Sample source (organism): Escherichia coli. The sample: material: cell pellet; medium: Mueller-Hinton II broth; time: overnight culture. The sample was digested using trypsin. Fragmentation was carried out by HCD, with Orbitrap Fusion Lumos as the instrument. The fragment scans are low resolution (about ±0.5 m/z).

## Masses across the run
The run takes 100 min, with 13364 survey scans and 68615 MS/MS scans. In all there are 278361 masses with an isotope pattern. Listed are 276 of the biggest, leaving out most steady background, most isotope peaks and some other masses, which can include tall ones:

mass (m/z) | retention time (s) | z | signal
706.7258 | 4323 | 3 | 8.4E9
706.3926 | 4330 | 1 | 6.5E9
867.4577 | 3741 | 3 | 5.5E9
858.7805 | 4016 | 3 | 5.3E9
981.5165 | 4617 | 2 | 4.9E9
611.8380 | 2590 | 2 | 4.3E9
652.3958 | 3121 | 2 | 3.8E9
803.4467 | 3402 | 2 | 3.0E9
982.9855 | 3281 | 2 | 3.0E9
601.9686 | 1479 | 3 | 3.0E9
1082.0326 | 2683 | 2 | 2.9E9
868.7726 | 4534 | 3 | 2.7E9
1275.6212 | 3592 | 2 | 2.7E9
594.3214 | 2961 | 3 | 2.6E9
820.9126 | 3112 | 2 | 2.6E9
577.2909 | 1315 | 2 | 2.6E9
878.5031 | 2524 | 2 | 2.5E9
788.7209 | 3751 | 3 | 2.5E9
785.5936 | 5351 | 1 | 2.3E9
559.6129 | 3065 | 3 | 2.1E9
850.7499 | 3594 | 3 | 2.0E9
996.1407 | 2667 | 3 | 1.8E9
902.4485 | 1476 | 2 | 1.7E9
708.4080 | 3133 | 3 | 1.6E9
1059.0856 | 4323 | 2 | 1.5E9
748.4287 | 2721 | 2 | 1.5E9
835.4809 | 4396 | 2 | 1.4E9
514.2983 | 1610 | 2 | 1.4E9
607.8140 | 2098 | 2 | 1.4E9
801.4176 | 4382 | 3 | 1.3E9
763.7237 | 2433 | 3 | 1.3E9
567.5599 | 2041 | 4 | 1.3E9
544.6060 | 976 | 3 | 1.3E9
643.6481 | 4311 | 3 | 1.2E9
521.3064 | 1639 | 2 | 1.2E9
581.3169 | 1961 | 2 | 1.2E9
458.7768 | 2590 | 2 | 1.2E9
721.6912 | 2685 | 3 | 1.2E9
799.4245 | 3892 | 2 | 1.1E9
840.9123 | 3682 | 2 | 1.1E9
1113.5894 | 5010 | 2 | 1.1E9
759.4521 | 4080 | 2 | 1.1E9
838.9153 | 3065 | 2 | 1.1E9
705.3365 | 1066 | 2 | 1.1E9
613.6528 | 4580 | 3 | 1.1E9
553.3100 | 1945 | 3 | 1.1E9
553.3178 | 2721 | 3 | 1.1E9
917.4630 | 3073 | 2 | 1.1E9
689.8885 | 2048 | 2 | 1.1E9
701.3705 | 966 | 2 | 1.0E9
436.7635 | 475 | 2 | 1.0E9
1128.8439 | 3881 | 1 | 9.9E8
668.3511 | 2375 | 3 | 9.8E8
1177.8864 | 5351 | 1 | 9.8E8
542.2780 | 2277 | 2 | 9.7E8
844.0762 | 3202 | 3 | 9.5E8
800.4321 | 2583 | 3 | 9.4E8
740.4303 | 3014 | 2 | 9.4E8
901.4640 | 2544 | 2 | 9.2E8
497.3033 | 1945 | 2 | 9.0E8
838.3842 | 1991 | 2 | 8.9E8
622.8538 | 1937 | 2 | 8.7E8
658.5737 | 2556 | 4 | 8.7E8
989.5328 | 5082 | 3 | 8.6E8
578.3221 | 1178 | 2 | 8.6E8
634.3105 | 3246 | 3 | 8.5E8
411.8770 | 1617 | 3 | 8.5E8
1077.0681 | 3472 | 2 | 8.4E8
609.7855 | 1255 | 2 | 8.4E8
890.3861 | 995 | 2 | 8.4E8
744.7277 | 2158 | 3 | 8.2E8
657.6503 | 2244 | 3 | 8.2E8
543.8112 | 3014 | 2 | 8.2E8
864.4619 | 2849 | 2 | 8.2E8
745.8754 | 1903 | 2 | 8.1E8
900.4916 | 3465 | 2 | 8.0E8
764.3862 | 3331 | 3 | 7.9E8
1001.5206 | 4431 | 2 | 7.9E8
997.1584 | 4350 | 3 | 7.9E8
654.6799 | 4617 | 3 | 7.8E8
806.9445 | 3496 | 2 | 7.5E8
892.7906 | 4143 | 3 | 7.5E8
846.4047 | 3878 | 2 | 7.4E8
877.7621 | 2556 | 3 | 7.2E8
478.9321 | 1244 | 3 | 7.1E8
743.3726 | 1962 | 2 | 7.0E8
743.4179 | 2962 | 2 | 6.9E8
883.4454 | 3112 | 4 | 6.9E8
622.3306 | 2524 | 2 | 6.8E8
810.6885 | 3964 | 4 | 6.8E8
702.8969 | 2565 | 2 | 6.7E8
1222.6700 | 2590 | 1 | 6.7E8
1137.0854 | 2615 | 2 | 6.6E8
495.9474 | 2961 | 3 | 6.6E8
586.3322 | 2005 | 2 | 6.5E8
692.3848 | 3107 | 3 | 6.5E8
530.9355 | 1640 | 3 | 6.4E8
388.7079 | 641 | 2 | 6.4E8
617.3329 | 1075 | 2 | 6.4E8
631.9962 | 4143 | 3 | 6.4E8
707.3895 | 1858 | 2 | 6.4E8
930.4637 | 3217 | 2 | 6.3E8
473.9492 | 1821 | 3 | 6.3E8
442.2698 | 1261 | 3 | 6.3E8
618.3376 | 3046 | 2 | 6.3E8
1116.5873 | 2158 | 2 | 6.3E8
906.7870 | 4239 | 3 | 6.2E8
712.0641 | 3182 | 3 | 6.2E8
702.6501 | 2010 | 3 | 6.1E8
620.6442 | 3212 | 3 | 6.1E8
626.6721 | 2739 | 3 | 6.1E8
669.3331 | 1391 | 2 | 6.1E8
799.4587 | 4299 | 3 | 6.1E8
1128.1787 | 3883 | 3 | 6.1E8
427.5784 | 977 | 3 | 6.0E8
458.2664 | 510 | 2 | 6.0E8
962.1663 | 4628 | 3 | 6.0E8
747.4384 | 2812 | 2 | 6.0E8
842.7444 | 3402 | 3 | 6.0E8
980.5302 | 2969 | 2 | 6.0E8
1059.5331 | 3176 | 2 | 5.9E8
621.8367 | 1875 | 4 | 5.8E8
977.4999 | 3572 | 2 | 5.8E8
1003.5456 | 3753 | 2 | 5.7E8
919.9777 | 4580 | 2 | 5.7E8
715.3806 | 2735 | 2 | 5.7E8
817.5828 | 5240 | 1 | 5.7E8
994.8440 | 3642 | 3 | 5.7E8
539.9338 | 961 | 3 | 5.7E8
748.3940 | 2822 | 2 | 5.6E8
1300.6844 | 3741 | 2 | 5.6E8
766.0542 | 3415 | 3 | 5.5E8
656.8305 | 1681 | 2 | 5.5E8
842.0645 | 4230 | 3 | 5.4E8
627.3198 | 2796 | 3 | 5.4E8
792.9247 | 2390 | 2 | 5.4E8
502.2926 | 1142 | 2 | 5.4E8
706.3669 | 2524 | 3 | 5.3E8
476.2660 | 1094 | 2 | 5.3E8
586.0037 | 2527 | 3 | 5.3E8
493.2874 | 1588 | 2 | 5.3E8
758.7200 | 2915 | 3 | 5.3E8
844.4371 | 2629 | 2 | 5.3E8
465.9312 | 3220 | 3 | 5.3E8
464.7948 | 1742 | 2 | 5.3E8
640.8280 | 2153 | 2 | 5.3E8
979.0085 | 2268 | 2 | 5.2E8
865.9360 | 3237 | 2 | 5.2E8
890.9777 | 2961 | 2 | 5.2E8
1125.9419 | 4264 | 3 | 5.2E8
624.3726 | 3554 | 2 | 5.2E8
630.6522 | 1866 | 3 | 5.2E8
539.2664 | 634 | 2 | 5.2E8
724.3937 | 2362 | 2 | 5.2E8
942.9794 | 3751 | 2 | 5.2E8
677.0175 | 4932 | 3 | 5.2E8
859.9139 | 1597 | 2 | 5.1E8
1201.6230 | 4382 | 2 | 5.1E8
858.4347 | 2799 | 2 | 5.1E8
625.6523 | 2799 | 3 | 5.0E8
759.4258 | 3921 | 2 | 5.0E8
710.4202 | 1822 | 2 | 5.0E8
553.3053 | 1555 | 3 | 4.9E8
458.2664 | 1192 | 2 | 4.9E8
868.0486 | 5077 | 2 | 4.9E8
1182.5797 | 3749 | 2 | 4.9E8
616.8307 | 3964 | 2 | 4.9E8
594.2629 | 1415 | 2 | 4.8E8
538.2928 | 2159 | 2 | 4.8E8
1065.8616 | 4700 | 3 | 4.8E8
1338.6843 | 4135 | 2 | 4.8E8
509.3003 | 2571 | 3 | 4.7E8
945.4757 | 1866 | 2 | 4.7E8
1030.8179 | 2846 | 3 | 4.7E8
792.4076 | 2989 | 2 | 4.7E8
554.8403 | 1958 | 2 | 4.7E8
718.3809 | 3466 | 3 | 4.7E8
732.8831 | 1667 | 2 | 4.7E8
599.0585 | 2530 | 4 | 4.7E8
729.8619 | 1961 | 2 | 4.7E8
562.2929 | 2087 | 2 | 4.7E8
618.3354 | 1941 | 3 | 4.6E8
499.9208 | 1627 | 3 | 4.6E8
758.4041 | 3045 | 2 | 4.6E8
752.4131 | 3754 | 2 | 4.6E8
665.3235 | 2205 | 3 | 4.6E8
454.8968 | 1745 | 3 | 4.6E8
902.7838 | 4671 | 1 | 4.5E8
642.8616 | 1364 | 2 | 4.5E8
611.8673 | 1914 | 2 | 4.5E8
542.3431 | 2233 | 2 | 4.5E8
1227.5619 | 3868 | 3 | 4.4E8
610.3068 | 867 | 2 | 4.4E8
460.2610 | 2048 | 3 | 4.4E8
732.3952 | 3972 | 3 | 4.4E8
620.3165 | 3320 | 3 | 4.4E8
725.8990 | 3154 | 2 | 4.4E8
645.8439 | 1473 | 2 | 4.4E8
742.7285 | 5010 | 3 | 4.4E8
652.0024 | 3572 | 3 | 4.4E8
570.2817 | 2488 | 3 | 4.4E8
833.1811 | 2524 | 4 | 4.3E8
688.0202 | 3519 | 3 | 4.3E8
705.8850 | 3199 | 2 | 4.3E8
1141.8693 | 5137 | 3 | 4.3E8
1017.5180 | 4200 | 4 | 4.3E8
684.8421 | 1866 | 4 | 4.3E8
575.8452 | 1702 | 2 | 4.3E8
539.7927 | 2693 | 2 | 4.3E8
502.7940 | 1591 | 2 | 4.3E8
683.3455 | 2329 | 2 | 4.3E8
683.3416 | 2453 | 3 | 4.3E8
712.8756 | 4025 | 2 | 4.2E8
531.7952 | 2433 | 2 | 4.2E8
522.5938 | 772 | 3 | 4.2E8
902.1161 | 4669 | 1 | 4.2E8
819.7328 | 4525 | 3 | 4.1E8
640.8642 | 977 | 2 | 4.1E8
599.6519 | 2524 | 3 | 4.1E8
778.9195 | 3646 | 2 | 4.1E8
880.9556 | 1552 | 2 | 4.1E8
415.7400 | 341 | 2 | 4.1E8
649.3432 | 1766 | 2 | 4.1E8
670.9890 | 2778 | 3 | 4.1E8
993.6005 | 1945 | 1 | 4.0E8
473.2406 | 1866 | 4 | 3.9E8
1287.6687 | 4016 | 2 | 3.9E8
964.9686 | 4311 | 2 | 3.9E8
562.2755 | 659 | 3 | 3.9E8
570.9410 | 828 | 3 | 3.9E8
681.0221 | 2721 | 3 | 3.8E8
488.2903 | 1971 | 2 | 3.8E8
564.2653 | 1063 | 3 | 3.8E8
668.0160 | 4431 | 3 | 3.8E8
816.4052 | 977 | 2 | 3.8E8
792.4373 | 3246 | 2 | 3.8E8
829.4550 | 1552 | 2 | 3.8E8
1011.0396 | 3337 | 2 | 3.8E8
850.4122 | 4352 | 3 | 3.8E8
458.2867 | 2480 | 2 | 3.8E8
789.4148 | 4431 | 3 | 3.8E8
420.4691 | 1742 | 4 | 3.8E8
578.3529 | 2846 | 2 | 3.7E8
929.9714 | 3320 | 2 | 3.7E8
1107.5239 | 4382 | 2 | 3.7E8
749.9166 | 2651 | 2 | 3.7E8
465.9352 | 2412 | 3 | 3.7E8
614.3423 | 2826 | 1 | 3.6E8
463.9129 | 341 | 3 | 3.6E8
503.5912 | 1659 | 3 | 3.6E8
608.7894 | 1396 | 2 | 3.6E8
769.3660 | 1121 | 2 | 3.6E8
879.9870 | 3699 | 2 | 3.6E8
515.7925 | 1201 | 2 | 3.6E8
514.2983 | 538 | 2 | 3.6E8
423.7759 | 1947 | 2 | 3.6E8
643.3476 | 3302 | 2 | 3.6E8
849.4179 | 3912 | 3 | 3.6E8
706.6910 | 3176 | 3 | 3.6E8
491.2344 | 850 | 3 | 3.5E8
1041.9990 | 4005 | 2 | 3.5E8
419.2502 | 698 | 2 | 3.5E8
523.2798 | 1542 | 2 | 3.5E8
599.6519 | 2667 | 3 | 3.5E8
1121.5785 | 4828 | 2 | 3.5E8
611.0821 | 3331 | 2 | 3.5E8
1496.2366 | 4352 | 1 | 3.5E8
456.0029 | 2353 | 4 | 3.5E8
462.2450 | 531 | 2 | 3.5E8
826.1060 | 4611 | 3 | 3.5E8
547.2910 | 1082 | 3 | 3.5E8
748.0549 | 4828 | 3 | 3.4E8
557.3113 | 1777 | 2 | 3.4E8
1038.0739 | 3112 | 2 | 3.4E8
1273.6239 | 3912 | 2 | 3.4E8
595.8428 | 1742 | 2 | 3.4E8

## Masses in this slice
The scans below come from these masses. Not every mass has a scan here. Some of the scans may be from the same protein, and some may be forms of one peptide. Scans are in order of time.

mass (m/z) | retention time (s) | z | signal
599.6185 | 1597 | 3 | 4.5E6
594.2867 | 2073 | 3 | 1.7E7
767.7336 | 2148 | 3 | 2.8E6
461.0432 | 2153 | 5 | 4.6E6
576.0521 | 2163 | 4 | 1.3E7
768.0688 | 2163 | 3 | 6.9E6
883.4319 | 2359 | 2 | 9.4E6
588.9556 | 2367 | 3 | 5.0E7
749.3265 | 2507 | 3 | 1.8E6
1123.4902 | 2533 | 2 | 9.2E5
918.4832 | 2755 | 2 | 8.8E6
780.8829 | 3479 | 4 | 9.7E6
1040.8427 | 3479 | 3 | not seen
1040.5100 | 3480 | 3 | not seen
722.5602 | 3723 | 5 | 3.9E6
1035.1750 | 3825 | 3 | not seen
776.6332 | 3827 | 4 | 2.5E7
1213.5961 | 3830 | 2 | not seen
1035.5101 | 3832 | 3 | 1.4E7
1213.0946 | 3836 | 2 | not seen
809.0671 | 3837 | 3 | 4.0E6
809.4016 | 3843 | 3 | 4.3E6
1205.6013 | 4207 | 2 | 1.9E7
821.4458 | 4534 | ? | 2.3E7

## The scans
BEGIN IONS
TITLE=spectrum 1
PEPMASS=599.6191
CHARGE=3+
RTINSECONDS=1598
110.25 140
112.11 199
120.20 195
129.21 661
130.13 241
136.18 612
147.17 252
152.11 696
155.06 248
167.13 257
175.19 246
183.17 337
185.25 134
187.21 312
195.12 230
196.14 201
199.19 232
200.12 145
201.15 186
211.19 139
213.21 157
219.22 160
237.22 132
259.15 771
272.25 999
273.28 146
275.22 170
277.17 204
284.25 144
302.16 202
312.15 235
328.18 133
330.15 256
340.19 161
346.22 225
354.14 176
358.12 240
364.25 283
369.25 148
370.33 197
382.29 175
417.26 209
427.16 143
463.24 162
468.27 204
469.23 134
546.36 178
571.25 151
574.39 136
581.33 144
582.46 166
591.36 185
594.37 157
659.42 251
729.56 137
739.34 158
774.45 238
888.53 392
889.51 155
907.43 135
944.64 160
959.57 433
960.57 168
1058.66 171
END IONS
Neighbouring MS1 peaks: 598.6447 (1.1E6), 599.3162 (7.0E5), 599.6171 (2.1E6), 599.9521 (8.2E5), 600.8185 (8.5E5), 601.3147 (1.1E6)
Potential peptides:
- EM[Oxidation]VSEM[Oxidation]VANDLEAAKK (confidence 0.99)
Protein: GDP-mannose 4,6-dehydratase (gmd, P0AC90)
Matched peaks: 129.21 = y1-H2O+ | 147.17 = y1+ | 259.15 = b2-H2O+ | 275.22 = y2+ | 277.17 = b2+ | 346.22 = y3+ | 358.12 = b3-H2O+ | 417.26 = y4+ | 463.24 = b4+ | 546.36 = y5+ | 659.42 = y6+ | 739.34 = b6+ | 774.45 = y7+ | 888.53 = y8+ | 889.51 = y8+ isotope | 959.57 = y9+ | 960.57 = y9+ isotope | 1058.66 = y10+

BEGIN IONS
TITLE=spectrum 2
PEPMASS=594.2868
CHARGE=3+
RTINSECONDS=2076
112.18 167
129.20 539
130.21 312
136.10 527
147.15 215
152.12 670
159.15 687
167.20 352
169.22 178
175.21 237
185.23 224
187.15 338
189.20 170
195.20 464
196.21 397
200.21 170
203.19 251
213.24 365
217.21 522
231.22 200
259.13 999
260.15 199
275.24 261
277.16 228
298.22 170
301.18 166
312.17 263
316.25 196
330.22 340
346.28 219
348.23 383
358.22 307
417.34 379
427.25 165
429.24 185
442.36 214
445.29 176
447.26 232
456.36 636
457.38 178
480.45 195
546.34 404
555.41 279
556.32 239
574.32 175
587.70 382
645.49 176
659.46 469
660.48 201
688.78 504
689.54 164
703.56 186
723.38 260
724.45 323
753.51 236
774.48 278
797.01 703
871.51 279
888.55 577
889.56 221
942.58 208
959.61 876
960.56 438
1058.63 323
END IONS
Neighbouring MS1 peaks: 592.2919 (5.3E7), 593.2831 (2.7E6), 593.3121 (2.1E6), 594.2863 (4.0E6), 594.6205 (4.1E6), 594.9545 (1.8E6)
Relative to scan 1, the neutral mass is about 16.00 Da lighter. The peaks in common include scan 1's y3+, y4+, y5+, y6+, y7+, y8+, y9+ and y10+. Moved by the same mass: scan 1's b6+ to 723.38.
Potential peptides:
- EM[Oxidation]VSEMVANDLEAAKK (confidence 0.99)
Protein: GDP-mannose 4,6-dehydratase (gmd, P0AC90)
Matched peaks: 129.20 = y1-H2O+ | 147.15 = y1+ | 259.13 = b2-H2O+ | 275.24 = y2+ | 277.16 = b2+ | 330.22 = y6++ | 346.28 = y3+ | 348.23 = a3+ | 358.22 = b3-H2O+ | 417.34 = y4+ | 447.26 = b8++ | 480.45 = y9++ | 546.34 = y5+ | 574.32 = b5-H2O+ | 659.46 = y6+ | 660.48 = y6+ isotope | 703.56 = y13++ | 723.38 = b6+ | 774.48 = y7+ | 871.51 = y8-NH3+ | 888.55 = y8+ | 889.56 = y8+ isotope | 942.58 = y9-NH3+ | 959.61 = y9+ | 960.56 = y9+ isotope | 1058.63 = y10+

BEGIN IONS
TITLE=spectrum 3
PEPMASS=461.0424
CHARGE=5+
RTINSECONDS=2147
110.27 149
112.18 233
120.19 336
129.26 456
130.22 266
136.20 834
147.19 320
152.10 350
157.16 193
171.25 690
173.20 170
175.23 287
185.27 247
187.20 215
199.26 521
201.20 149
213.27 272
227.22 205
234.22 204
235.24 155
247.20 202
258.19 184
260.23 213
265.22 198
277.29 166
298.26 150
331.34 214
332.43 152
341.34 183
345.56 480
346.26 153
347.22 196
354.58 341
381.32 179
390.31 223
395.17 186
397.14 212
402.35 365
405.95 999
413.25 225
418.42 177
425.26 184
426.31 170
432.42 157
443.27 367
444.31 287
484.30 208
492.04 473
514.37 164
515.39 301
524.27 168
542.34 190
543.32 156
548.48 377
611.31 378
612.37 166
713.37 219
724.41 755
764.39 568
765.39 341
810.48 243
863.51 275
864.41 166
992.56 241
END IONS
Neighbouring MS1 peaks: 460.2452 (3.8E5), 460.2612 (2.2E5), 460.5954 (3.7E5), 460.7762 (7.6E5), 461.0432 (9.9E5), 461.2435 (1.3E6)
Potential peptides:
- YFRPAEVETLLGDPTKAHEK (confidence 0.99)
Protein: GDP-mannose 4,6-dehydratase (gmd, P0AC90)
Matched peaks: 110.27 = immonium H | 120.19 = immonium F | 129.26 = y1-H2O+ | 136.20 = immonium Y | 147.19 = y1+ | 234.22 = b3++ | 258.19 = y2-H2O+ | 395.17 = y3-H2O+ | 405.95 = y7++ | 413.25 = y3+ | 432.42 = b7++ | 484.30 = y4+ | 492.04 = y9++ | 548.48 = y10++ | 713.37 = y6+ | 764.39 = b6+ | 765.39 = b6+ isotope | 810.48 = y7+ | 863.51 = b7+ | 864.41 = b7+ isotope | 992.56 = b8+

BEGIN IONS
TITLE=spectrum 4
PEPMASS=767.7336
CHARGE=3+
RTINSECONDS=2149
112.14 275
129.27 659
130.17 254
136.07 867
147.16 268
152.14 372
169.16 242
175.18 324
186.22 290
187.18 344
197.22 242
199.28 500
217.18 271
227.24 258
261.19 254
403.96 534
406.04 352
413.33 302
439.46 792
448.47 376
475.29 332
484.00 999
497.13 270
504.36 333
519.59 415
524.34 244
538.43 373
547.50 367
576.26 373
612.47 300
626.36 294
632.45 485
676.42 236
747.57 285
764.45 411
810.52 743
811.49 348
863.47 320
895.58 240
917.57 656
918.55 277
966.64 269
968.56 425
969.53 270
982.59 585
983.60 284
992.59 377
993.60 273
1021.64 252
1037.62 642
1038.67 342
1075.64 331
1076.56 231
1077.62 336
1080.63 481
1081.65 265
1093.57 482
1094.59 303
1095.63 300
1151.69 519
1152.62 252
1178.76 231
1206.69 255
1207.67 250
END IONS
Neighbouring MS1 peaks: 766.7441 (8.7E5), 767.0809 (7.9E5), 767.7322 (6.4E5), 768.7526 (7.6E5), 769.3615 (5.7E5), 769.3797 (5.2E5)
Same neutral mass as scan 3, at another charge and at about the same time. Shared peaks include that scan's b6+, b7+, b8+, y1+, y3+ and y7+.
Potential peptides:
- YFRPAEVETLLGDPTKAHEK (confidence 0.99)
Protein: GDP-mannose 4,6-dehydratase (gmd, P0AC90)
Matched peaks: 136.07 = immonium Y | 147.16 = y1+ | 403.96 = y11+++ | 413.33 = y3+ | 497.13 = b8++ | 547.50 = b9++ | 612.47 = y5+ | 676.42 = b18+++ | 764.45 = b6+ | 810.52 = y7+ | 811.49 = y7+ isotope | 863.47 = b7+ | 982.59 = y9+ | 983.60 = y9+ isotope | 992.59 = b8+ | 993.60 = b8+ isotope | 1093.57 = b9+ | 1094.59 = b9+ isotope | 1206.69 = b10+

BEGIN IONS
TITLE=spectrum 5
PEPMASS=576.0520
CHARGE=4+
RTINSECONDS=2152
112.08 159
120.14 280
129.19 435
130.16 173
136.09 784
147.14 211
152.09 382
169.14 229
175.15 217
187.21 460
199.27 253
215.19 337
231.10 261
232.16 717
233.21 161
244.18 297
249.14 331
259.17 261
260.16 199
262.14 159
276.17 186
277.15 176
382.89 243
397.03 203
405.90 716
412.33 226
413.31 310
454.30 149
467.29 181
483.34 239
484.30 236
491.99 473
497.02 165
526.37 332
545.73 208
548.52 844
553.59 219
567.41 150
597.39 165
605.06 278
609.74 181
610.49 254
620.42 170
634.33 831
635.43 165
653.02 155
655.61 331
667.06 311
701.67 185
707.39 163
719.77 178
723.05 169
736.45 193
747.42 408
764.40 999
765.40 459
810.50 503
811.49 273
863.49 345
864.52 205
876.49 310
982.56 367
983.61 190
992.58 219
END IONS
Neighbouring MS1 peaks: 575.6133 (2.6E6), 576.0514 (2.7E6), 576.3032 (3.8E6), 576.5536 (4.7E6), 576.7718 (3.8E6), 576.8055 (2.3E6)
Same neutral mass as scan 4, at another charge and at about the same time. Recurring here: scan 4's b6+, b7+, b8+, b8++, y1+, y3+, y7+ and y9+.
Potential peptides:
- YFRPAEVETLLGDPTKAHEK (confidence 0.99)
Protein: GDP-mannose 4,6-dehydratase (gmd, P0AC90)
Matched peaks: 120.14 = immonium F | 129.19 = y1-H2O+ | 136.09 = immonium Y | 147.14 = y1+ | 259.17 = y2-NH3+ | 276.17 = y2+ | 382.89 = b6++ | 405.90 = y7++ | 413.31 = y3+ | 467.29 = b3+ | 484.30 = y4+ | 491.99 = y9++ | 497.02 = b8++ | 548.52 = y10++ | 605.06 = y11++ | 655.61 = y12++ | 736.45 = a6+ | 747.42 = b6-NH3+ | 764.40 = b6+ | 765.40 = b6+ isotope | 810.50 = y7+ | 811.49 = y7+ isotope | 863.49 = b7+ | 864.52 = b7+ isotope | 982.56 = y9+ | 983.61 = y9+ isotope | 992.58 = b8+

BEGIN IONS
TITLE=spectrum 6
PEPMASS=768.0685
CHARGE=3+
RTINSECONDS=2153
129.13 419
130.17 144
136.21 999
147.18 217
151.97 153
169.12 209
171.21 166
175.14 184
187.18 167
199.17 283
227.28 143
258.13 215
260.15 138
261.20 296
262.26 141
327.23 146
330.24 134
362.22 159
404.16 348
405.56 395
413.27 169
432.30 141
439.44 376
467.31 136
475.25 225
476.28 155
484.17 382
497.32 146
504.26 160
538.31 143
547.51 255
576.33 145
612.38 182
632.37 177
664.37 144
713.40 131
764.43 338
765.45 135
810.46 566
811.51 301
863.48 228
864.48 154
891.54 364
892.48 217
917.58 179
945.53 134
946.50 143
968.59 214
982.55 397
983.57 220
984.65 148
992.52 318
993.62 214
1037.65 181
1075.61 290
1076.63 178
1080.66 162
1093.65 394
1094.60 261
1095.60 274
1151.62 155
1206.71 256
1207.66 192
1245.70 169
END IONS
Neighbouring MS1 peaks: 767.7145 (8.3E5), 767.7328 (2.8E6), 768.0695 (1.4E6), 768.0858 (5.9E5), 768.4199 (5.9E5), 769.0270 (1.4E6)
Potential peptides:
- YFRPAEVETLLGDPTKAHEK as its M+1 isotope (confidence 0.99)
Protein: GDP-mannose 4,6-dehydratase (gmd, P0AC90)
Matched peaks: 129.13 = y1-H2O+ | 136.21 = immonium Y | 147.18 = y1+ | 413.27 = y3+ | 432.30 = b7++ | 439.44 = a3+ | 467.31 = b3+ | 484.17 = y4+ | 547.51 = b9++ | 612.38 = y5+ | 713.40 = y6+ | 764.43 = b6+ | 765.45 = b6+ isotope | 810.46 = y7+ | 811.51 = y7+ isotope | 863.48 = b7+ | 864.48 = b7+ isotope | 982.55 = y9+ | 983.57 = y9+ isotope | 992.52 = b8+ | 993.62 = b8+ isotope | 1075.61 = b9-H2O+ | 1076.63 = b9-H2O+ isotope | 1093.65 = b9+ | 1094.60 = b9+ isotope | 1095.60 = y10+ | 1206.71 = b10+ | 1207.66 = b10+ isotope

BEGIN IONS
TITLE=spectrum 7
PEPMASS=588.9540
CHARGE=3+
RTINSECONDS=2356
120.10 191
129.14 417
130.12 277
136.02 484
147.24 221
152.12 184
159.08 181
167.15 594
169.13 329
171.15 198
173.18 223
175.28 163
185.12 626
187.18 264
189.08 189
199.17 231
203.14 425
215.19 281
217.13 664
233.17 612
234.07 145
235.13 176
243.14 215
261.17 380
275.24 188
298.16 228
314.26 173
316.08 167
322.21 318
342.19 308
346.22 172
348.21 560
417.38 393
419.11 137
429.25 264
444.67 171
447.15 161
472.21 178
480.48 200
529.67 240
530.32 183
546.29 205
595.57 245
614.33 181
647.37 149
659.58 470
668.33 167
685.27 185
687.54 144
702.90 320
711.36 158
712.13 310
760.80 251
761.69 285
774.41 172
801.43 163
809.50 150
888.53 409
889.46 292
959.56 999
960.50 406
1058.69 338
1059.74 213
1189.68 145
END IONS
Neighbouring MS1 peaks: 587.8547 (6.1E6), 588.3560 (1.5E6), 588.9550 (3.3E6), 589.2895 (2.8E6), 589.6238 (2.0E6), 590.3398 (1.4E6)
Compared with scan 2, the neutral mass is about 16.00 Da lighter. The peaks in common include that scan's y3+, y4+, y6+, y7+, y8+, y9+, y9++ and y10+. Moved by the same mass: scan 2's b2+ to 261.17.
Potential peptides:
- EMVSEMVANDLEAAKK (confidence 0.99)
Protein: GDP-mannose 4,6-dehydratase (gmd, P0AC90)
Matched peaks: 129.14 = y1-H2O+ | 147.24 = y1+ | 233.17 = a2+ | 243.14 = b2-H2O+ | 261.17 = b2+ | 275.24 = y2+ | 342.19 = b3-H2O+ | 346.22 = y3+ | 417.38 = y4+ | 429.25 = b4-H2O+ | 447.15 = b4+ | 480.48 = y9++ | 546.29 = y5+ or y15+++ | 595.57 = y11++ | 659.58 = y6+ | 774.41 = y7+ | 888.53 = y8+ | 889.46 = y8+ isotope | 959.56 = y9+ | 960.50 = y9+ isotope | 1058.69 = y10+ | 1059.74 = y10+ isotope | 1189.68 = y11+

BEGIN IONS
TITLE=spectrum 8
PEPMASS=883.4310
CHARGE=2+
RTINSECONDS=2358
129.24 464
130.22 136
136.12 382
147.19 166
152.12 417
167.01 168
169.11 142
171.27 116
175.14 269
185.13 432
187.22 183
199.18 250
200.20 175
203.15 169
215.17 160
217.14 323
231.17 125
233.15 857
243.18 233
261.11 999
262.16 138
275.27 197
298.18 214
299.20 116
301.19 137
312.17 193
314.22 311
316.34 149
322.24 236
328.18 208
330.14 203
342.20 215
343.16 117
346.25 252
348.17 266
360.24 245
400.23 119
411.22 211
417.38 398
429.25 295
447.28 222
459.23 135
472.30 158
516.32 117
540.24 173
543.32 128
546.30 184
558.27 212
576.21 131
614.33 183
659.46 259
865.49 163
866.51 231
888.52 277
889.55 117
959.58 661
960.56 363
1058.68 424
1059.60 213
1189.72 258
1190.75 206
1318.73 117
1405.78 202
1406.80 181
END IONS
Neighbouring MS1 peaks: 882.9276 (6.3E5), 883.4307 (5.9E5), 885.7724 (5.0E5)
Potential peptides:
- EMVSEMVANDLEAAKK as its M+1 isotope (confidence 0.99)
Protein: GDP-mannose 4,6-dehydratase (gmd, P0AC90)
Matched peaks: 129.24 = y1-H2O+ | 147.19 = y1+ | 233.15 = a2+ | 243.18 = b2-H2O+ | 261.11 = b2+ | 275.27 = y2+ | 342.20 = b3-H2O+ | 346.25 = y3+ | 360.24 = b3+ | 400.23 = y4-NH3+ | 417.38 = y4+ | 429.25 = b4-H2O+ | 447.28 = b4+ | 546.30 = y5+ | 558.27 = b5-H2O+ | 576.21 = b5+ | 659.46 = y6+ | 888.52 = y8+ | 889.55 = y8+ isotope | 959.58 = y9+ | 960.56 = y9+ isotope | 1058.68 = y10+ | 1059.60 = y10+ isotope | 1189.72 = y11+ | 1190.75 = y11+ isotope | 1318.73 = y12+ | 1405.78 = y13+ | 1406.80 = y13+ isotope

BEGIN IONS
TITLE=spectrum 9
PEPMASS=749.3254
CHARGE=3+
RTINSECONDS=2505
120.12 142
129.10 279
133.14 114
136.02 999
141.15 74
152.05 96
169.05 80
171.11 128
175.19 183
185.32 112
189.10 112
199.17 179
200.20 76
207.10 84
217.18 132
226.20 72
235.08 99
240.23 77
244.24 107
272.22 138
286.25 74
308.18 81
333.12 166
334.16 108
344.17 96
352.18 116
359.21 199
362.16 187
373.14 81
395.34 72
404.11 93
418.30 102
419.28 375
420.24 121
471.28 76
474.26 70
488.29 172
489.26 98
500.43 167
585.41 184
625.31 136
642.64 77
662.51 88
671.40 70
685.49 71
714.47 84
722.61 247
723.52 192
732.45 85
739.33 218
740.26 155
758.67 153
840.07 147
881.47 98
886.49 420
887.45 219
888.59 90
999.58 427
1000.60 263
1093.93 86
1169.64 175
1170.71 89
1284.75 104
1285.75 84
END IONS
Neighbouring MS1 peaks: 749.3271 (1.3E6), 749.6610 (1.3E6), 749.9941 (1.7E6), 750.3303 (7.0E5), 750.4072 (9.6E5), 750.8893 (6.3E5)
Potential peptides:
- ESYGMYAC[Carbamidomethyl]N[Deamidated]GILFNHESPR (confidence 0.98)
Protein: GDP-mannose 4,6-dehydratase (gmd, P0AC90)
Matched peaks: 120.12 = immonium F | 136.02 = immonium Y | 175.19 = y1+ | 189.10 = a2+ | 199.17 = b2-H2O+ | 217.18 = b2+ | 272.22 = y2+ | 352.18 = a3+ | 359.21 = y3+ | 362.16 = b3-H2O+ | 419.28 = b4-H2O+ | 420.24 = b4-H2O+ isotope | 471.28 = y4-NH3+ | 488.29 = y4+ | 585.41 = y10++ | 625.31 = y5+ | 739.33 = y6+ | 758.67 = y13++ | 840.07 = y14++ | 886.49 = y7+ | 887.45 = y7+ isotope | 999.58 = y8+ | 1000.60 = y8+ isotope | 1169.64 = y10+ | 1170.71 = y10+ isotope | 1284.75 = y11+ | 1285.75 = y11+ isotope

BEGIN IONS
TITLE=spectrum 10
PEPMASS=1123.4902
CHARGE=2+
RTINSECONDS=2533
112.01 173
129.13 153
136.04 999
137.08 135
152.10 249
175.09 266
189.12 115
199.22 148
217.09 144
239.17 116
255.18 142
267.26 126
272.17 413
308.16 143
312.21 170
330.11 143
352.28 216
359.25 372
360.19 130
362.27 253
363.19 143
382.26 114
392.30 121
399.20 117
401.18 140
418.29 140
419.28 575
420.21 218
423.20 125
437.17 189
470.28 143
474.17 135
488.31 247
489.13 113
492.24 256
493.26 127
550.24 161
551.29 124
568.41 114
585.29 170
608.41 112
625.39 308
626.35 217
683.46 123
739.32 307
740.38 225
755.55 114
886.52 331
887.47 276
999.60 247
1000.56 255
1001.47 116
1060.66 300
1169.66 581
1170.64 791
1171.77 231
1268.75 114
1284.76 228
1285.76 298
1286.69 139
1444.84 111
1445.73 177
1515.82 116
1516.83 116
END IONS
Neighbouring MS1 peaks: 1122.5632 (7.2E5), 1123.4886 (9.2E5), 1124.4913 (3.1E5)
Same neutral mass as scan 9, at another charge and at about the same time. Recurring here: that scan's y4+, y5+, y6+, y7+, y8+, y10+, y10++ and y11+.
Potential peptides:
- ESYGMYAC[Carbamidomethyl]N[Deamidated]GILFNHESPR (confidence 0.95)
Protein: GDP-mannose 4,6-dehydratase (gmd, P0AC90)
Matched peaks: 136.04 = immonium Y | 175.09 = y1+ | 189.12 = a2+ | 199.22 = b2-H2O+ | 217.09 = b2+ | 255.18 = y2-NH3+ | 272.17 = y2+ | 352.28 = a3+ | 359.25 = y3+ | 360.19 = y3+ isotope | 362.27 = b3-H2O+ | 419.28 = b4-H2O+ | 420.21 = b4-H2O+ isotope | 437.17 = b4+ | 470.28 = y4-H2O+ | 488.31 = y4+ | 550.24 = b5-H2O+ | 568.41 = b5+ | 585.29 = y10++ | 608.41 = y5-NH3+ | 625.39 = y5+ | 739.32 = y6+ | 886.52 = y7+ | 999.60 = y8+ | 1169.66 = y10+ | 1284.76 = y11+ | 1444.84 = y12+ | 1515.82 = y13+ | 1516.83 = y13+ isotope

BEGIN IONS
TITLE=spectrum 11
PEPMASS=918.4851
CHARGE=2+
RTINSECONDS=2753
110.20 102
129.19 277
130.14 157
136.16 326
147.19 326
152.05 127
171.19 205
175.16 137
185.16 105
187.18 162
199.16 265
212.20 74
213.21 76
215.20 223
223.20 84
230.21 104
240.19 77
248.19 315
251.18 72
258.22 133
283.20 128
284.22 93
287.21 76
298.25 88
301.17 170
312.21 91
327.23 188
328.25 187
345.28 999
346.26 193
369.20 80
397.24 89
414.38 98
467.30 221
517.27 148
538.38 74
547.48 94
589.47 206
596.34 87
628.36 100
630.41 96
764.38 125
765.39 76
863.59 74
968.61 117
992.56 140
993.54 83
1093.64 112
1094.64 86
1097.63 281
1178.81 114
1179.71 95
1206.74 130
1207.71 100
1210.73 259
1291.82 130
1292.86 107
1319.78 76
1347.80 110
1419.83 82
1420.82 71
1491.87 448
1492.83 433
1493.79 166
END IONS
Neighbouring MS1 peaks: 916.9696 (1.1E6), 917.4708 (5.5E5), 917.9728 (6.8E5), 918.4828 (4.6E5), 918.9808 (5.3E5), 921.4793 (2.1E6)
Relative to scan 3, this peptide measures about 465.22 Da lighter. The peaks in common include scan 3's b6+, b7+, b8+ and y1+. Shifted by that mass: scan 3's y6+ to 248.19 (y2+ here), y7+ to 345.28 (y3+ here).
Potential peptides:
- YFRPAEVETLLGDPTK (confidence 0.99)
Protein: GDP-mannose 4,6-dehydratase (gmd, P0AC90)
Matched peaks: 129.19 = y1-H2O+ | 147.19 = y1+ | 230.21 = y2-H2O+ | 248.19 = y2+ | 283.20 = a2+ | 327.23 = y3-H2O+ | 345.28 = y3+ | 467.30 = b3+ | 517.27 = y5+ | 538.38 = b9-H2O++ | 547.48 = b9++ or b4-NH3+ | 630.41 = y6+ | 764.38 = b6+ | 765.39 = b6+ isotope | 863.59 = b7+ | 992.56 = b8+ | 993.54 = b8+ isotope | 1093.64 = b9+ | 1094.64 = b9+ isotope | 1206.74 = b10+ | 1207.71 = b10+ isotope | 1319.78 = b11+ | 1491.87 = b13+ | 1492.83 = b13+ isotope

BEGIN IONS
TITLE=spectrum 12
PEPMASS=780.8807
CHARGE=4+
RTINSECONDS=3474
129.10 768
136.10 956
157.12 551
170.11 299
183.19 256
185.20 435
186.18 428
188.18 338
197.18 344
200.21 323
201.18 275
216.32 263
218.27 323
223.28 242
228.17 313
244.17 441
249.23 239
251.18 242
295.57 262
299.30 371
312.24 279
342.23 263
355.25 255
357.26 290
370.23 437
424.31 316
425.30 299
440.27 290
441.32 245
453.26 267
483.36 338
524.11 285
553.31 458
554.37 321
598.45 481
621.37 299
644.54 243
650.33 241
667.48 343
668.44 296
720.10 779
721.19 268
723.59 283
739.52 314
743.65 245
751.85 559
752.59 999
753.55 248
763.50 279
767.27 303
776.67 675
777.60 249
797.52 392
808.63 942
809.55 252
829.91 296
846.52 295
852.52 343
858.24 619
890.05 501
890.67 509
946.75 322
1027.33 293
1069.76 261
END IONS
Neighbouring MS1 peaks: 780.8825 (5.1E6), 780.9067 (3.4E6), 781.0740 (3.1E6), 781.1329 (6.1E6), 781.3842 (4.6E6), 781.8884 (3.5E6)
Potential peptides:
- AIANIAQGLESC[Carbamidomethyl]LYLGNM[Oxidation]DSLRDWGHAK as its M+1 isotope (confidence 0.65)
- AIANIAQGLESC[Carbamidomethyl]LYLGN[Deamidated]M[Oxidation]DSLRDWGHAK (confidence 0.10)
- AIANIAQGLESC[Carbamidomethyl]LYLGNM[Oxidation]DSLR[Deamidated]DWGHAK (confidence 0.05)
- something unlisted (confidence 0.20)
Protein: GDP-mannose 4,6-dehydratase (gmd, P0AC90)
Matched peaks (best match): 136.10 = immonium Y | 157.12 = a2+ | 185.20 = b2+ | 200.21 = y2-H2O+ | 218.27 = y2+ | 228.17 = a3+ | 355.25 = y3+ | 357.26 = y6++ | 370.23 = b4+ | 483.36 = b5+ | 598.45 = y5+ | 723.59 = y12++ | 739.52 = b8+ | 808.63 = y14++ | 852.52 = b9+ | 890.05 = y15++ | 946.75 = y16++

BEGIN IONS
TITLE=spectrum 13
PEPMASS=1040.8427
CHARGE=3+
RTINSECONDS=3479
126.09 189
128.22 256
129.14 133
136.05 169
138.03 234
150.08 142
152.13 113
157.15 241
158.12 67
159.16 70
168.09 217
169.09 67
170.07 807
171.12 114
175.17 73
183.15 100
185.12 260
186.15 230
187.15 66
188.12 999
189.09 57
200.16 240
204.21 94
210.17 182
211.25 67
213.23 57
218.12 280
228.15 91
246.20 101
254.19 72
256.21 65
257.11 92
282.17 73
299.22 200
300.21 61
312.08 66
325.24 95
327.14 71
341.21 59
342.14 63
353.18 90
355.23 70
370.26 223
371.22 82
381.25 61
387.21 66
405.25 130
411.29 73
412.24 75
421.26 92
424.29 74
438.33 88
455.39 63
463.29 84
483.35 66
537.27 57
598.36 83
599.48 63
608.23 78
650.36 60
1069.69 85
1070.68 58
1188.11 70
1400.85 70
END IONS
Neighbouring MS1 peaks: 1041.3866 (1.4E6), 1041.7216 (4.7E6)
Potential peptides:
- AIANIAQGLESC[Carbamidomethyl]LYLGNM[Oxidation]DSLRDWGHAK as its M+1 isotope (confidence 0.80)
- AIANIAQGLESC[Carbamidomethyl]LYLGN[Deamidated]M[Oxidation]DSLRDWGHAK (confidence 0.05)
Protein: GDP-mannose 4,6-dehydratase (gmd, P0AC90)
Matched peaks (best match): 136.05 = immonium Y | 157.15 = a2+ | 159.16 = immonium W | 185.12 = b2+ | 200.16 = y2-H2O+ | 218.12 = y2+ | 228.15 = a3+ | 256.21 = b3+ | 353.18 = b4-NH3+ | 355.23 = y3+ | 370.26 = b4+ | 412.24 = y4+ | 455.39 = a5+ | 483.35 = b5+ | 537.27 = b6-NH3+ | 598.36 = y5+ | 1069.69 = y9+ or b20++

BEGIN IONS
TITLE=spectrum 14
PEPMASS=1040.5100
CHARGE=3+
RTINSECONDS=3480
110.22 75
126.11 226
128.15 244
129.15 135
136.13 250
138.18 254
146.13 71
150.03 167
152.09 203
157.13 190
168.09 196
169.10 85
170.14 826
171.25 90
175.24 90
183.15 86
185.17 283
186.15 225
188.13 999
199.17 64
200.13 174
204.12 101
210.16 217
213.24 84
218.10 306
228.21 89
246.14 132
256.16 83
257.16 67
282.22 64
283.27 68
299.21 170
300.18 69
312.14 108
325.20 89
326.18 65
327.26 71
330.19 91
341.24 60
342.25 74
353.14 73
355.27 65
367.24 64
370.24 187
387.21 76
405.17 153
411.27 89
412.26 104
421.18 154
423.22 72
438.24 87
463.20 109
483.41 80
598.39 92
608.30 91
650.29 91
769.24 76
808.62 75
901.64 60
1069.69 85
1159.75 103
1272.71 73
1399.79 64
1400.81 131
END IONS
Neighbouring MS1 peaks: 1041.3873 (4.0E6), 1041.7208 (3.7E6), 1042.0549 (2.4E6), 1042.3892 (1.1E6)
Potential peptides:
- AIANIAQGLESC[Carbamidomethyl]LYLGNM[Oxidation]DSLRDWGHAK (confidence 0.90)
Protein: GDP-mannose 4,6-dehydratase (gmd, P0AC90)
Matched peaks: 110.22 = immonium H | 136.13 = immonium Y | 157.13 = a2+ | 185.17 = b2+ | 200.13 = y2-H2O+ | 218.10 = y2+ | 228.21 = a3+ | 256.16 = b3+ | 353.14 = b4-NH3+ | 355.27 = y3+ | 370.24 = b4+ | 412.26 = y4+ | 483.41 = b5+ | 598.39 = y5+ | 808.62 = y14++ | 1069.69 = y9+ or b20++

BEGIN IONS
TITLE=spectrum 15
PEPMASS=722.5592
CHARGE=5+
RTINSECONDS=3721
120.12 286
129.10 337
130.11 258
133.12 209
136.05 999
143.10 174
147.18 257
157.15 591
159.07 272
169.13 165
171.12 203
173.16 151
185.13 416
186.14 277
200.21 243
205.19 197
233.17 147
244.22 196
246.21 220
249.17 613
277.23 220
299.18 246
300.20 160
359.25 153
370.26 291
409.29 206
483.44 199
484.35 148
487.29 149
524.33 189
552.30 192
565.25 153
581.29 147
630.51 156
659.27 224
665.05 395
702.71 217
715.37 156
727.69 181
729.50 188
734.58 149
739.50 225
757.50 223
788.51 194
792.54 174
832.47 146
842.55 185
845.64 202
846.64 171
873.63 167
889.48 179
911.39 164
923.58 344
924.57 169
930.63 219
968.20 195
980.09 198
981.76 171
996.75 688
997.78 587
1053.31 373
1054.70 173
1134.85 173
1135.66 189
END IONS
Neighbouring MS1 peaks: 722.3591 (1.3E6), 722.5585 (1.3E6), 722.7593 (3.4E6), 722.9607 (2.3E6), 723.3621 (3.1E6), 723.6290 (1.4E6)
Compared with scan 14, the neutral mass is about 489.25 Da heavier. The peaks in common include scan 14's b2+, b4+ and b5+. Shifted by that mass, divided by the ion's charge: that scan's y14++ to 1053.31 (y18++ here).
Potential peptides:
- AIANIAQGLESC[Carbamidomethyl]LYLGNMDSLRDWGHAKDYVK (confidence 0.99)
Protein: GDP-mannose 4,6-dehydratase (gmd, P0AC90)
Matched peaks: 129.10 = y1-H2O+ | 136.05 = immonium Y | 147.18 = y1+ | 157.15 = a2+ | 159.07 = immonium W | 185.13 = b2+ | 205.19 = y3++ | 246.21 = y2+ | 370.26 = b4+ | 409.29 = y3+ | 483.44 = b5+ | 524.33 = y4+ | 552.30 = y9++ | 665.05 = y17+++ | 702.71 = y18+++ | 739.50 = b8+ | 845.64 = y14++ | 968.20 = y16++ | 996.75 = y17++ | 1053.31 = y18++ | 1134.85 = y19++

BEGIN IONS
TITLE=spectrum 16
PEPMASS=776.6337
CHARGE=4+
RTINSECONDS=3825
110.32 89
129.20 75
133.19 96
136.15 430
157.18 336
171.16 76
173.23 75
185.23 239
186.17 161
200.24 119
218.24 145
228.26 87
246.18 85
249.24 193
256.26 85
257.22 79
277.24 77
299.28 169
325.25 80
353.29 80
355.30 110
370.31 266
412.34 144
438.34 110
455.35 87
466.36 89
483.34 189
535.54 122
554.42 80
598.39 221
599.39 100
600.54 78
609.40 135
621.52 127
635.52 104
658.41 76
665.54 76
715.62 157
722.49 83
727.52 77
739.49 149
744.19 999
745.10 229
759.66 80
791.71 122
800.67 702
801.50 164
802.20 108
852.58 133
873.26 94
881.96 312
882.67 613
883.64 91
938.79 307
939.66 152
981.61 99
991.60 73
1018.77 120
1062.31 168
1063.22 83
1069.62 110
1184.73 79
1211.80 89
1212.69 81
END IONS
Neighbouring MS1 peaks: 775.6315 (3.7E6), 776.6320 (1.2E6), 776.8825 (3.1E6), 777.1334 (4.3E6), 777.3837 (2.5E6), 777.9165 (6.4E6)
Compared with scan 14, the neutral mass is about 16.00 Da lighter. Shared peaks include scan 14's b2+, b3+, b4+, b5+, y2+, y3+, y4+ and y5+. Shifted by that mass, divided by the ion's charge: scan 14's y14++ to 800.67.
Potential peptides:
- AIANIAQGLESC[Carbamidomethyl]LYLGNMDSLRDWGHAK (confidence 0.99)
Protein: GDP-mannose 4,6-dehydratase (gmd, P0AC90)
Matched peaks: 129.20 = y1-H2O+ | 136.15 = immonium Y | 157.18 = a2+ | 185.23 = b2+ | 200.24 = y2-H2O+ | 218.24 = y2+ | 228.26 = a3+ | 256.26 = b3+ | 353.29 = b4-NH3+ | 355.30 = y3+ | 370.31 = b4+ | 412.34 = y4+ | 455.35 = a5+ | 466.36 = b5-NH3+ | 483.34 = b5+ | 535.54 = y9++ | 554.42 = b6+ | 598.39 = y5+ | 599.39 = y5+ isotope | 658.41 = y11++ | 665.54 = b7-NH3+ | 715.62 = y12++ | 722.49 = b8-NH3+ | 739.49 = b8+ | 744.19 = b14-H2O++ or y13++ | 800.67 = y14++ | 852.58 = b9+ | 881.96 = y15++ | 938.79 = y16++ | 981.61 = b10+ | 1018.77 = y17++ | 1062.31 = y18++ | 1069.62 = y9+ | 1184.73 = y10+ | 1211.80 = y21++

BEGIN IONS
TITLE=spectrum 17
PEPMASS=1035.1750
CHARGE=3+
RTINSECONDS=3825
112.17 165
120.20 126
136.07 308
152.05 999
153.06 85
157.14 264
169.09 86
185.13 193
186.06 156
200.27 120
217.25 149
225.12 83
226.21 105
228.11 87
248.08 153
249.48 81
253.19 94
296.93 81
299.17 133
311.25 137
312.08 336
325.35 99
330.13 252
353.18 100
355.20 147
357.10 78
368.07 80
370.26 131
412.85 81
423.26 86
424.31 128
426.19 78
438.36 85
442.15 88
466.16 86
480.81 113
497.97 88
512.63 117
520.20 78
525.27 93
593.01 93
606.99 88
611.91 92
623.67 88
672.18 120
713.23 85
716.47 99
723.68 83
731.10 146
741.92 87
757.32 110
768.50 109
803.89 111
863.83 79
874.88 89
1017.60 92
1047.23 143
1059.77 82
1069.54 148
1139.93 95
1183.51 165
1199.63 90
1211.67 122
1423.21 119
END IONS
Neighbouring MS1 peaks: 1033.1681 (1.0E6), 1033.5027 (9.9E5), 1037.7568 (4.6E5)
The same neutral mass as scan 16, at another charge and at about the same time. The peaks in common include scan 16's b2+, b4+, y3+, y9+ and y21++.
Potential peptides:
- AIANIAQGLESC[Carbamidomethyl]LYLGNMDSLRDWGHAK (confidence 0.90)
Protein: GDP-mannose 4,6-dehydratase (gmd, P0AC90)
Matched peaks: 136.07 = immonium Y | 157.14 = a2+ | 185.13 = b2+ | 228.11 = a3+ | 353.18 = b4-NH3+ | 355.20 = y3+ | 357.10 = y6++ | 370.26 = b4+ | 426.19 = y7-H2O++ | 593.01 = y10++ | 713.23 = y6+ | 1069.54 = y9+ | 1183.51 = y20++ | 1211.67 = y21++

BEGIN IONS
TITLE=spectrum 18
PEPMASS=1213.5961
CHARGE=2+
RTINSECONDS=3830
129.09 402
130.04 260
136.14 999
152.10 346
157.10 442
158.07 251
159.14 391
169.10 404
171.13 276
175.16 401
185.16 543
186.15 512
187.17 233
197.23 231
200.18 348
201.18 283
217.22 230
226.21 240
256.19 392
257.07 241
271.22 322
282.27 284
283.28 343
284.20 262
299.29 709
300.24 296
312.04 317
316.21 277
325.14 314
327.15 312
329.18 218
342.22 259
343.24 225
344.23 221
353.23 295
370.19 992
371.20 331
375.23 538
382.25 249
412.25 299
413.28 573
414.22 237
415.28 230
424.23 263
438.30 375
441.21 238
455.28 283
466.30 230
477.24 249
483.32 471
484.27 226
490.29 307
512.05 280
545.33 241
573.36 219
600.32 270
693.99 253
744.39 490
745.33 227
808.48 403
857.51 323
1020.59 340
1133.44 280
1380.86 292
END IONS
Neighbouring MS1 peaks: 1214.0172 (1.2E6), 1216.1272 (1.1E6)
Potential peptides:
- AIANIAQGLESC[Carbamidomethyl]LYLGNM[Oxidation]DSLR as its M+1 isotope (confidence 0.85)
- something unlisted (confidence 0.15)
Protein: GDP-mannose 4,6-dehydratase (gmd, P0AC90)
Matched peaks: 136.14 = immonium Y | 157.10 = a2+ or y1-H2O+ | 175.16 = y1+ | 185.16 = b2+ | 256.19 = b3+ | 271.22 = y2-NH3+ | 342.22 = a4+ | 353.23 = b4-NH3+ | 370.19 = b4+ | 371.20 = b4+ isotope | 375.23 = y3+ | 455.28 = a5+ | 466.30 = b5-NH3+ | 483.32 = b5+ | 490.29 = y4+ | 808.48 = y7+

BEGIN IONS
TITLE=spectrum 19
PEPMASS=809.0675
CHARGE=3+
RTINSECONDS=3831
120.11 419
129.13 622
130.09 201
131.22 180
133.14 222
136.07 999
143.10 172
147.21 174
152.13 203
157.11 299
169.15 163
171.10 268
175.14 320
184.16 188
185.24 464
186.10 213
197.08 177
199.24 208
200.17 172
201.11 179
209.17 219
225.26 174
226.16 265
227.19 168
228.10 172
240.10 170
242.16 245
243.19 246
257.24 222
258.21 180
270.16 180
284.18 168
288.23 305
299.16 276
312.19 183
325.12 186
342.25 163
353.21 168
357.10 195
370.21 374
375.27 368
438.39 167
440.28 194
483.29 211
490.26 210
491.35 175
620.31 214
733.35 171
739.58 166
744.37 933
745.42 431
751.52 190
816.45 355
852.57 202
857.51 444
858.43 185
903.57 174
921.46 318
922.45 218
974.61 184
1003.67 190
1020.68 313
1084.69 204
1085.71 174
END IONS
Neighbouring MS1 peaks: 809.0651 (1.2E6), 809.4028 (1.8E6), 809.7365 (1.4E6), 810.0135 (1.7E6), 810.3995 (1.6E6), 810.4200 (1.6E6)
Relative to scan 14, this peptide measures about 694.33 Da lighter. Shared peaks include scan 14's b2+, b4+ and b5+.
Potential peptides:
- AIANIAQGLESC[Carbamidomethyl]LYLGNM[Oxidation]DSLR (confidence 0.99)
Protein: GDP-mannose 4,6-dehydratase (gmd, P0AC90)
Matched peaks: 136.07 = immonium Y | 157.11 = a2+ or y1-H2O+ | 175.14 = y1+ | 185.24 = b2+ | 228.10 = a3+ | 288.23 = y2+ | 353.21 = b4-NH3+ | 370.21 = b4+ | 375.27 = y3+ | 483.29 = b5+ | 490.26 = y4+ | 620.31 = y5-NH3+ | 733.35 = y6-H2O+ | 852.57 = b9+ | 921.46 = y8+ | 922.45 = y8+ isotope

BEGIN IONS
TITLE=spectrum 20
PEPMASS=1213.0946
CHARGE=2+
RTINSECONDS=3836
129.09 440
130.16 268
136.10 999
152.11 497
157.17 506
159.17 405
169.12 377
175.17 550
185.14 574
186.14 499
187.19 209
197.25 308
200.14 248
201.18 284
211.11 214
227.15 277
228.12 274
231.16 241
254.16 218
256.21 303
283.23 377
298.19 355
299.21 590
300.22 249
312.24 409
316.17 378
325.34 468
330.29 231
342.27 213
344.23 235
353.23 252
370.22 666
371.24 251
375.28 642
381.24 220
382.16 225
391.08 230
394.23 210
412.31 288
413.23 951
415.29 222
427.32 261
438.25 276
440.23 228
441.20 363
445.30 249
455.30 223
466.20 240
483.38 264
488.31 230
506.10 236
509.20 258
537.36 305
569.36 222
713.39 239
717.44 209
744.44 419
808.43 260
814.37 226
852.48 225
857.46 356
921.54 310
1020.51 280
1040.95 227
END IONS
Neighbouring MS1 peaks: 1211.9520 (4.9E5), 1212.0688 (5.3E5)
Same neutral mass as scan 19, at another charge and at about the same time. The peaks in common include that scan's b2+, b4+, b5+, b9+, y1+, y3+ and y8+.
Potential peptides:
- AIANIAQGLESC[Carbamidomethyl]LYLGNM[Oxidation]DSLR (confidence 0.90)
Protein: GDP-mannose 4,6-dehydratase (gmd, P0AC90)
Matched peaks: 136.10 = immonium Y | 157.17 = a2+ or y1-H2O+ | 175.17 = y1+ | 185.14 = b2+ | 256.21 = b3+ | 342.27 = a4+ | 353.23 = b4-NH3+ | 370.22 = b4+ | 375.28 = y3+ | 455.30 = a5+ | 483.38 = b5+ | 537.36 = b6-NH3+ | 808.43 = y7+ | 852.48 = b9+ | 921.54 = y8+

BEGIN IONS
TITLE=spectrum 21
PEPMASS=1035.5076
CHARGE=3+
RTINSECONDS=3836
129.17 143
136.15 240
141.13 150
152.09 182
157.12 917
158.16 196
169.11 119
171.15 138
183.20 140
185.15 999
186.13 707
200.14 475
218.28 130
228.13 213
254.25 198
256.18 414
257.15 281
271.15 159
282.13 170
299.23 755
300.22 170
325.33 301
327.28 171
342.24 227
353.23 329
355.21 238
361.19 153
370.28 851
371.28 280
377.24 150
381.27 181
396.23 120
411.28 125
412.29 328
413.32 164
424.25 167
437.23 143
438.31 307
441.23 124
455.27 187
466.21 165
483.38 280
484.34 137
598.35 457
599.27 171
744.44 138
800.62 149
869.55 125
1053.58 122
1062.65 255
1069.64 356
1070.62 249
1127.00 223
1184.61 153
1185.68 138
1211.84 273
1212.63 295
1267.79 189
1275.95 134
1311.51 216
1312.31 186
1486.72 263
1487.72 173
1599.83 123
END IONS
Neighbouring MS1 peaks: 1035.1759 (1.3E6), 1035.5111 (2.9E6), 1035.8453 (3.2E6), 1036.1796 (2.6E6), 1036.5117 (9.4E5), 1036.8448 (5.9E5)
Relative to scan 16, the neutral mass is about 1.00 Da heavier. Shared peaks include that scan's b5+, y2+, y3+, y4+, y5+, y9+, y10+ and y18++.
Potential peptides:
- AIANIAQGLESC[Carbamidomethyl]LYLGN[Deamidated]MDSLRDWGHAK (confidence 0.85)
- something unlisted (confidence 0.15)
Protein: GDP-mannose 4,6-dehydratase (gmd, P0AC90)
Matched peaks: 129.17 = y1-H2O+ | 136.15 = immonium Y | 157.12 = a2+ | 185.15 = b2+ | 200.14 = y2-H2O+ | 218.28 = y2+ | 228.13 = a3+ | 256.18 = b3+ | 353.23 = b4-NH3+ | 355.21 = y3+ | 370.28 = b4+ | 371.28 = b4+ isotope | 412.29 = y4+ | 483.38 = b5+ | 598.35 = y5+ | 599.27 = y5+ isotope | 800.62 = b15-H2O++ | 869.55 = y7+ | 1062.65 = y18++ | 1069.64 = y9+ | 1070.62 = y9+ isotope | 1127.00 = y19++ | 1184.61 = y10+ | 1185.68 = y10+ isotope | 1275.95 = y22++ | 1311.51 = y23++ | 1487.72 = y13+ | 1599.83 = b15-H2O+

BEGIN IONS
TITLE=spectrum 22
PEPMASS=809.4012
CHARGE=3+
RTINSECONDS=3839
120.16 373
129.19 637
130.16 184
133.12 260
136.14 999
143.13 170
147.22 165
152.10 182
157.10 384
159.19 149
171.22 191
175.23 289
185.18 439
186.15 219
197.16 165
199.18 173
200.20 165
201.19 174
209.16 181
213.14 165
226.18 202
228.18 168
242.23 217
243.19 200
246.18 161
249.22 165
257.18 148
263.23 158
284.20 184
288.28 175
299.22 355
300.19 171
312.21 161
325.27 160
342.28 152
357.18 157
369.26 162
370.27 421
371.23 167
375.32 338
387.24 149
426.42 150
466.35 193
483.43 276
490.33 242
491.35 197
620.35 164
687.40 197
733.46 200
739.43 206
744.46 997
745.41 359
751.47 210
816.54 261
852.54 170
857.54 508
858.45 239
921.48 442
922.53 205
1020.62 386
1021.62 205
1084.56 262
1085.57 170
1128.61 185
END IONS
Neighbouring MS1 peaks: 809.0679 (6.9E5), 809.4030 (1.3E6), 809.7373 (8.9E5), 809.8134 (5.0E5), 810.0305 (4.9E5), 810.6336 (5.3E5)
Potential peptides:
- AIANIAQGLESC[Carbamidomethyl]LYLGNM[Oxidation]DSLR as its M+1 isotope (confidence 0.99)
Protein: GDP-mannose 4,6-dehydratase (gmd, P0AC90)
Matched peaks: 136.14 = immonium Y | 157.10 = a2+ or y1-H2O+ | 175.23 = y1+ | 185.18 = b2+ | 228.18 = a3+ | 288.28 = y2+ | 370.27 = b4+ | 375.32 = y3+ | 466.35 = b5-NH3+ | 483.43 = b5+ | 490.33 = y4+ | 620.35 = y5-NH3+ | 739.43 = b8+ | 751.47 = y6+ | 852.54 = b9+ | 921.48 = y8+ | 922.53 = y8+ isotope | 1084.56 = y9+

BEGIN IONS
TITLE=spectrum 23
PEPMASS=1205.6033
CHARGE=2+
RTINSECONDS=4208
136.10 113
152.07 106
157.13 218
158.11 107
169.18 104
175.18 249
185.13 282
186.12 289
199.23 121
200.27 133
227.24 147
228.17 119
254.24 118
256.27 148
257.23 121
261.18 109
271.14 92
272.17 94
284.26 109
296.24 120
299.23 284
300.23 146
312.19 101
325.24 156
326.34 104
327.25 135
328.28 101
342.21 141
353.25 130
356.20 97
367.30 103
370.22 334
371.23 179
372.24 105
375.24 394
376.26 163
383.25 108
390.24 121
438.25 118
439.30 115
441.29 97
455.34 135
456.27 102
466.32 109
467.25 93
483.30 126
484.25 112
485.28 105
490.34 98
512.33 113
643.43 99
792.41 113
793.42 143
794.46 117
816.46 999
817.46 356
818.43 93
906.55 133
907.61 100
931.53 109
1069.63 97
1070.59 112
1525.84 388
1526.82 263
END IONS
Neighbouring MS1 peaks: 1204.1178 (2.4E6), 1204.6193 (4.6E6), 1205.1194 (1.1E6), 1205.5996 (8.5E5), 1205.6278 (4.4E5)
Compared with scan 21, this peptide measures about 694.31 Da lighter. Recurring here: scan 21's b2+, b3+, b4+ and b5+. Shifted by that mass: that scan's y7+ to 175.18 (y1+ here), y9+ to 375.24 (y3+ here), y10+ to 490.34 (y4+ here), y13+ to 793.42 (y7+ here).
Potential peptides:
- AIANIAQGLESC[Carbamidomethyl]LYLGN[Deamidated]MDSLR (confidence 0.70)
- AIANIAQGLESC[Carbamidomethyl]LYLGNMDSLR as its M+1 isotope (confidence 0.20)
- something unlisted (confidence 0.10)
Protein: GDP-mannose 4,6-dehydratase (gmd, P0AC90)
Matched peaks (best match): 136.10 = immonium Y | 157.13 = a2+ or y1-H2O+ | 175.18 = y1+ | 185.13 = b2+ | 256.27 = b3+ | 342.21 = a4+ | 353.25 = b4-NH3+ | 370.22 = b4+ | 375.24 = y3+ | 455.34 = a5+ | 466.32 = b5-NH3+ | 483.30 = b5+ | 490.34 = y4+ | 793.42 = y7+ | 906.55 = y8+ | 1069.63 = y9+

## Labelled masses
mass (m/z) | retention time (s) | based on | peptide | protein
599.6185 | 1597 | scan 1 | EM[Oxidation]VSEM[Oxidation]VANDLEAAKK | gmd
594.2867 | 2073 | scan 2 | EM[Oxidation]VSEMVANDLEAAKK | gmd
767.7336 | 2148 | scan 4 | YFRPAEVETLLGDPTKAHEK | gmd
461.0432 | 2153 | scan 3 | YFRPAEVETLLGDPTKAHEK | gmd
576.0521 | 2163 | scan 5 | YFRPAEVETLLGDPTKAHEK | gmd
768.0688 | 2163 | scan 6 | YFRPAEVETLLGDPTKAHEK as its M+1 isotope | gmd
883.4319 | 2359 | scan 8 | EMVSEMVANDLEAAKK as its M+1 isotope | gmd
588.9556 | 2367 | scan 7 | EMVSEMVANDLEAAKK | gmd
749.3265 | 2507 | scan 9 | ESYGMYAC[Carbamidomethyl]N[Deamidated]GILFNHESPR | gmd
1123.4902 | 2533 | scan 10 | ESYGMYAC[Carbamidomethyl]N[Deamidated]GILFNHESPR | gmd
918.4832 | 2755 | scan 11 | YFRPAEVETLLGDPTK | gmd
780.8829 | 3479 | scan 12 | AIANIAQGLESC[Carbamidomethyl]LYLGNM[Oxidation]DSLRDWGHAK as its M+1 isotope (modification uncertain) | gmd
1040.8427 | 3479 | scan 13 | AIANIAQGLESC[Carbamidomethyl]LYLGNM[Oxidation]DSLRDWGHAK as its M+1 isotope (uncertain) | gmd
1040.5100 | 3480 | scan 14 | AIANIAQGLESC[Carbamidomethyl]LYLGNM[Oxidation]DSLRDWGHAK | gmd
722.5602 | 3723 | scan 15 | AIANIAQGLESC[Carbamidomethyl]LYLGNMDSLRDWGHAKDYVK | gmd
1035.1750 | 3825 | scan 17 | AIANIAQGLESC[Carbamidomethyl]LYLGNMDSLRDWGHAK | gmd
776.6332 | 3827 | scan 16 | AIANIAQGLESC[Carbamidomethyl]LYLGNMDSLRDWGHAK | gmd
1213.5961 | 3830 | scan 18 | AIANIAQGLESC[Carbamidomethyl]LYLGNM[Oxidation]DSLR as its M+1 isotope | gmd
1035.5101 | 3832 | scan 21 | AIANIAQGLESC[Carbamidomethyl]LYLGN[Deamidated]MDSLRDWGHAK | gmd
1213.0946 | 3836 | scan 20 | AIANIAQGLESC[Carbamidomethyl]LYLGNM[Oxidation]DSLR | gmd
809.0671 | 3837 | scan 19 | AIANIAQGLESC[Carbamidomethyl]LYLGNM[Oxidation]DSLR | gmd
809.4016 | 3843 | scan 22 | AIANIAQGLESC[Carbamidomethyl]LYLGNM[Oxidation]DSLR as its M+1 isotope | gmd
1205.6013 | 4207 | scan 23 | AIANIAQGLESC[Carbamidomethyl]LYLGN[Deamidated]MDSLR (uncertain) | gmd
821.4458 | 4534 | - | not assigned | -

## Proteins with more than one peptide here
- Scans 1, 2, 3, 4, 5, 6, 7, 8, 9, 10, 11, 12, 13, 14, 15, 16, 17, 18, 19, 20, 21, 22 and 23: 7 peptides of GDP-mannose 4,6-dehydratase (gmd, P0AC90). These scans cover residues 173-191, 204-235, 311-330 and 341-356 of its 373 residues.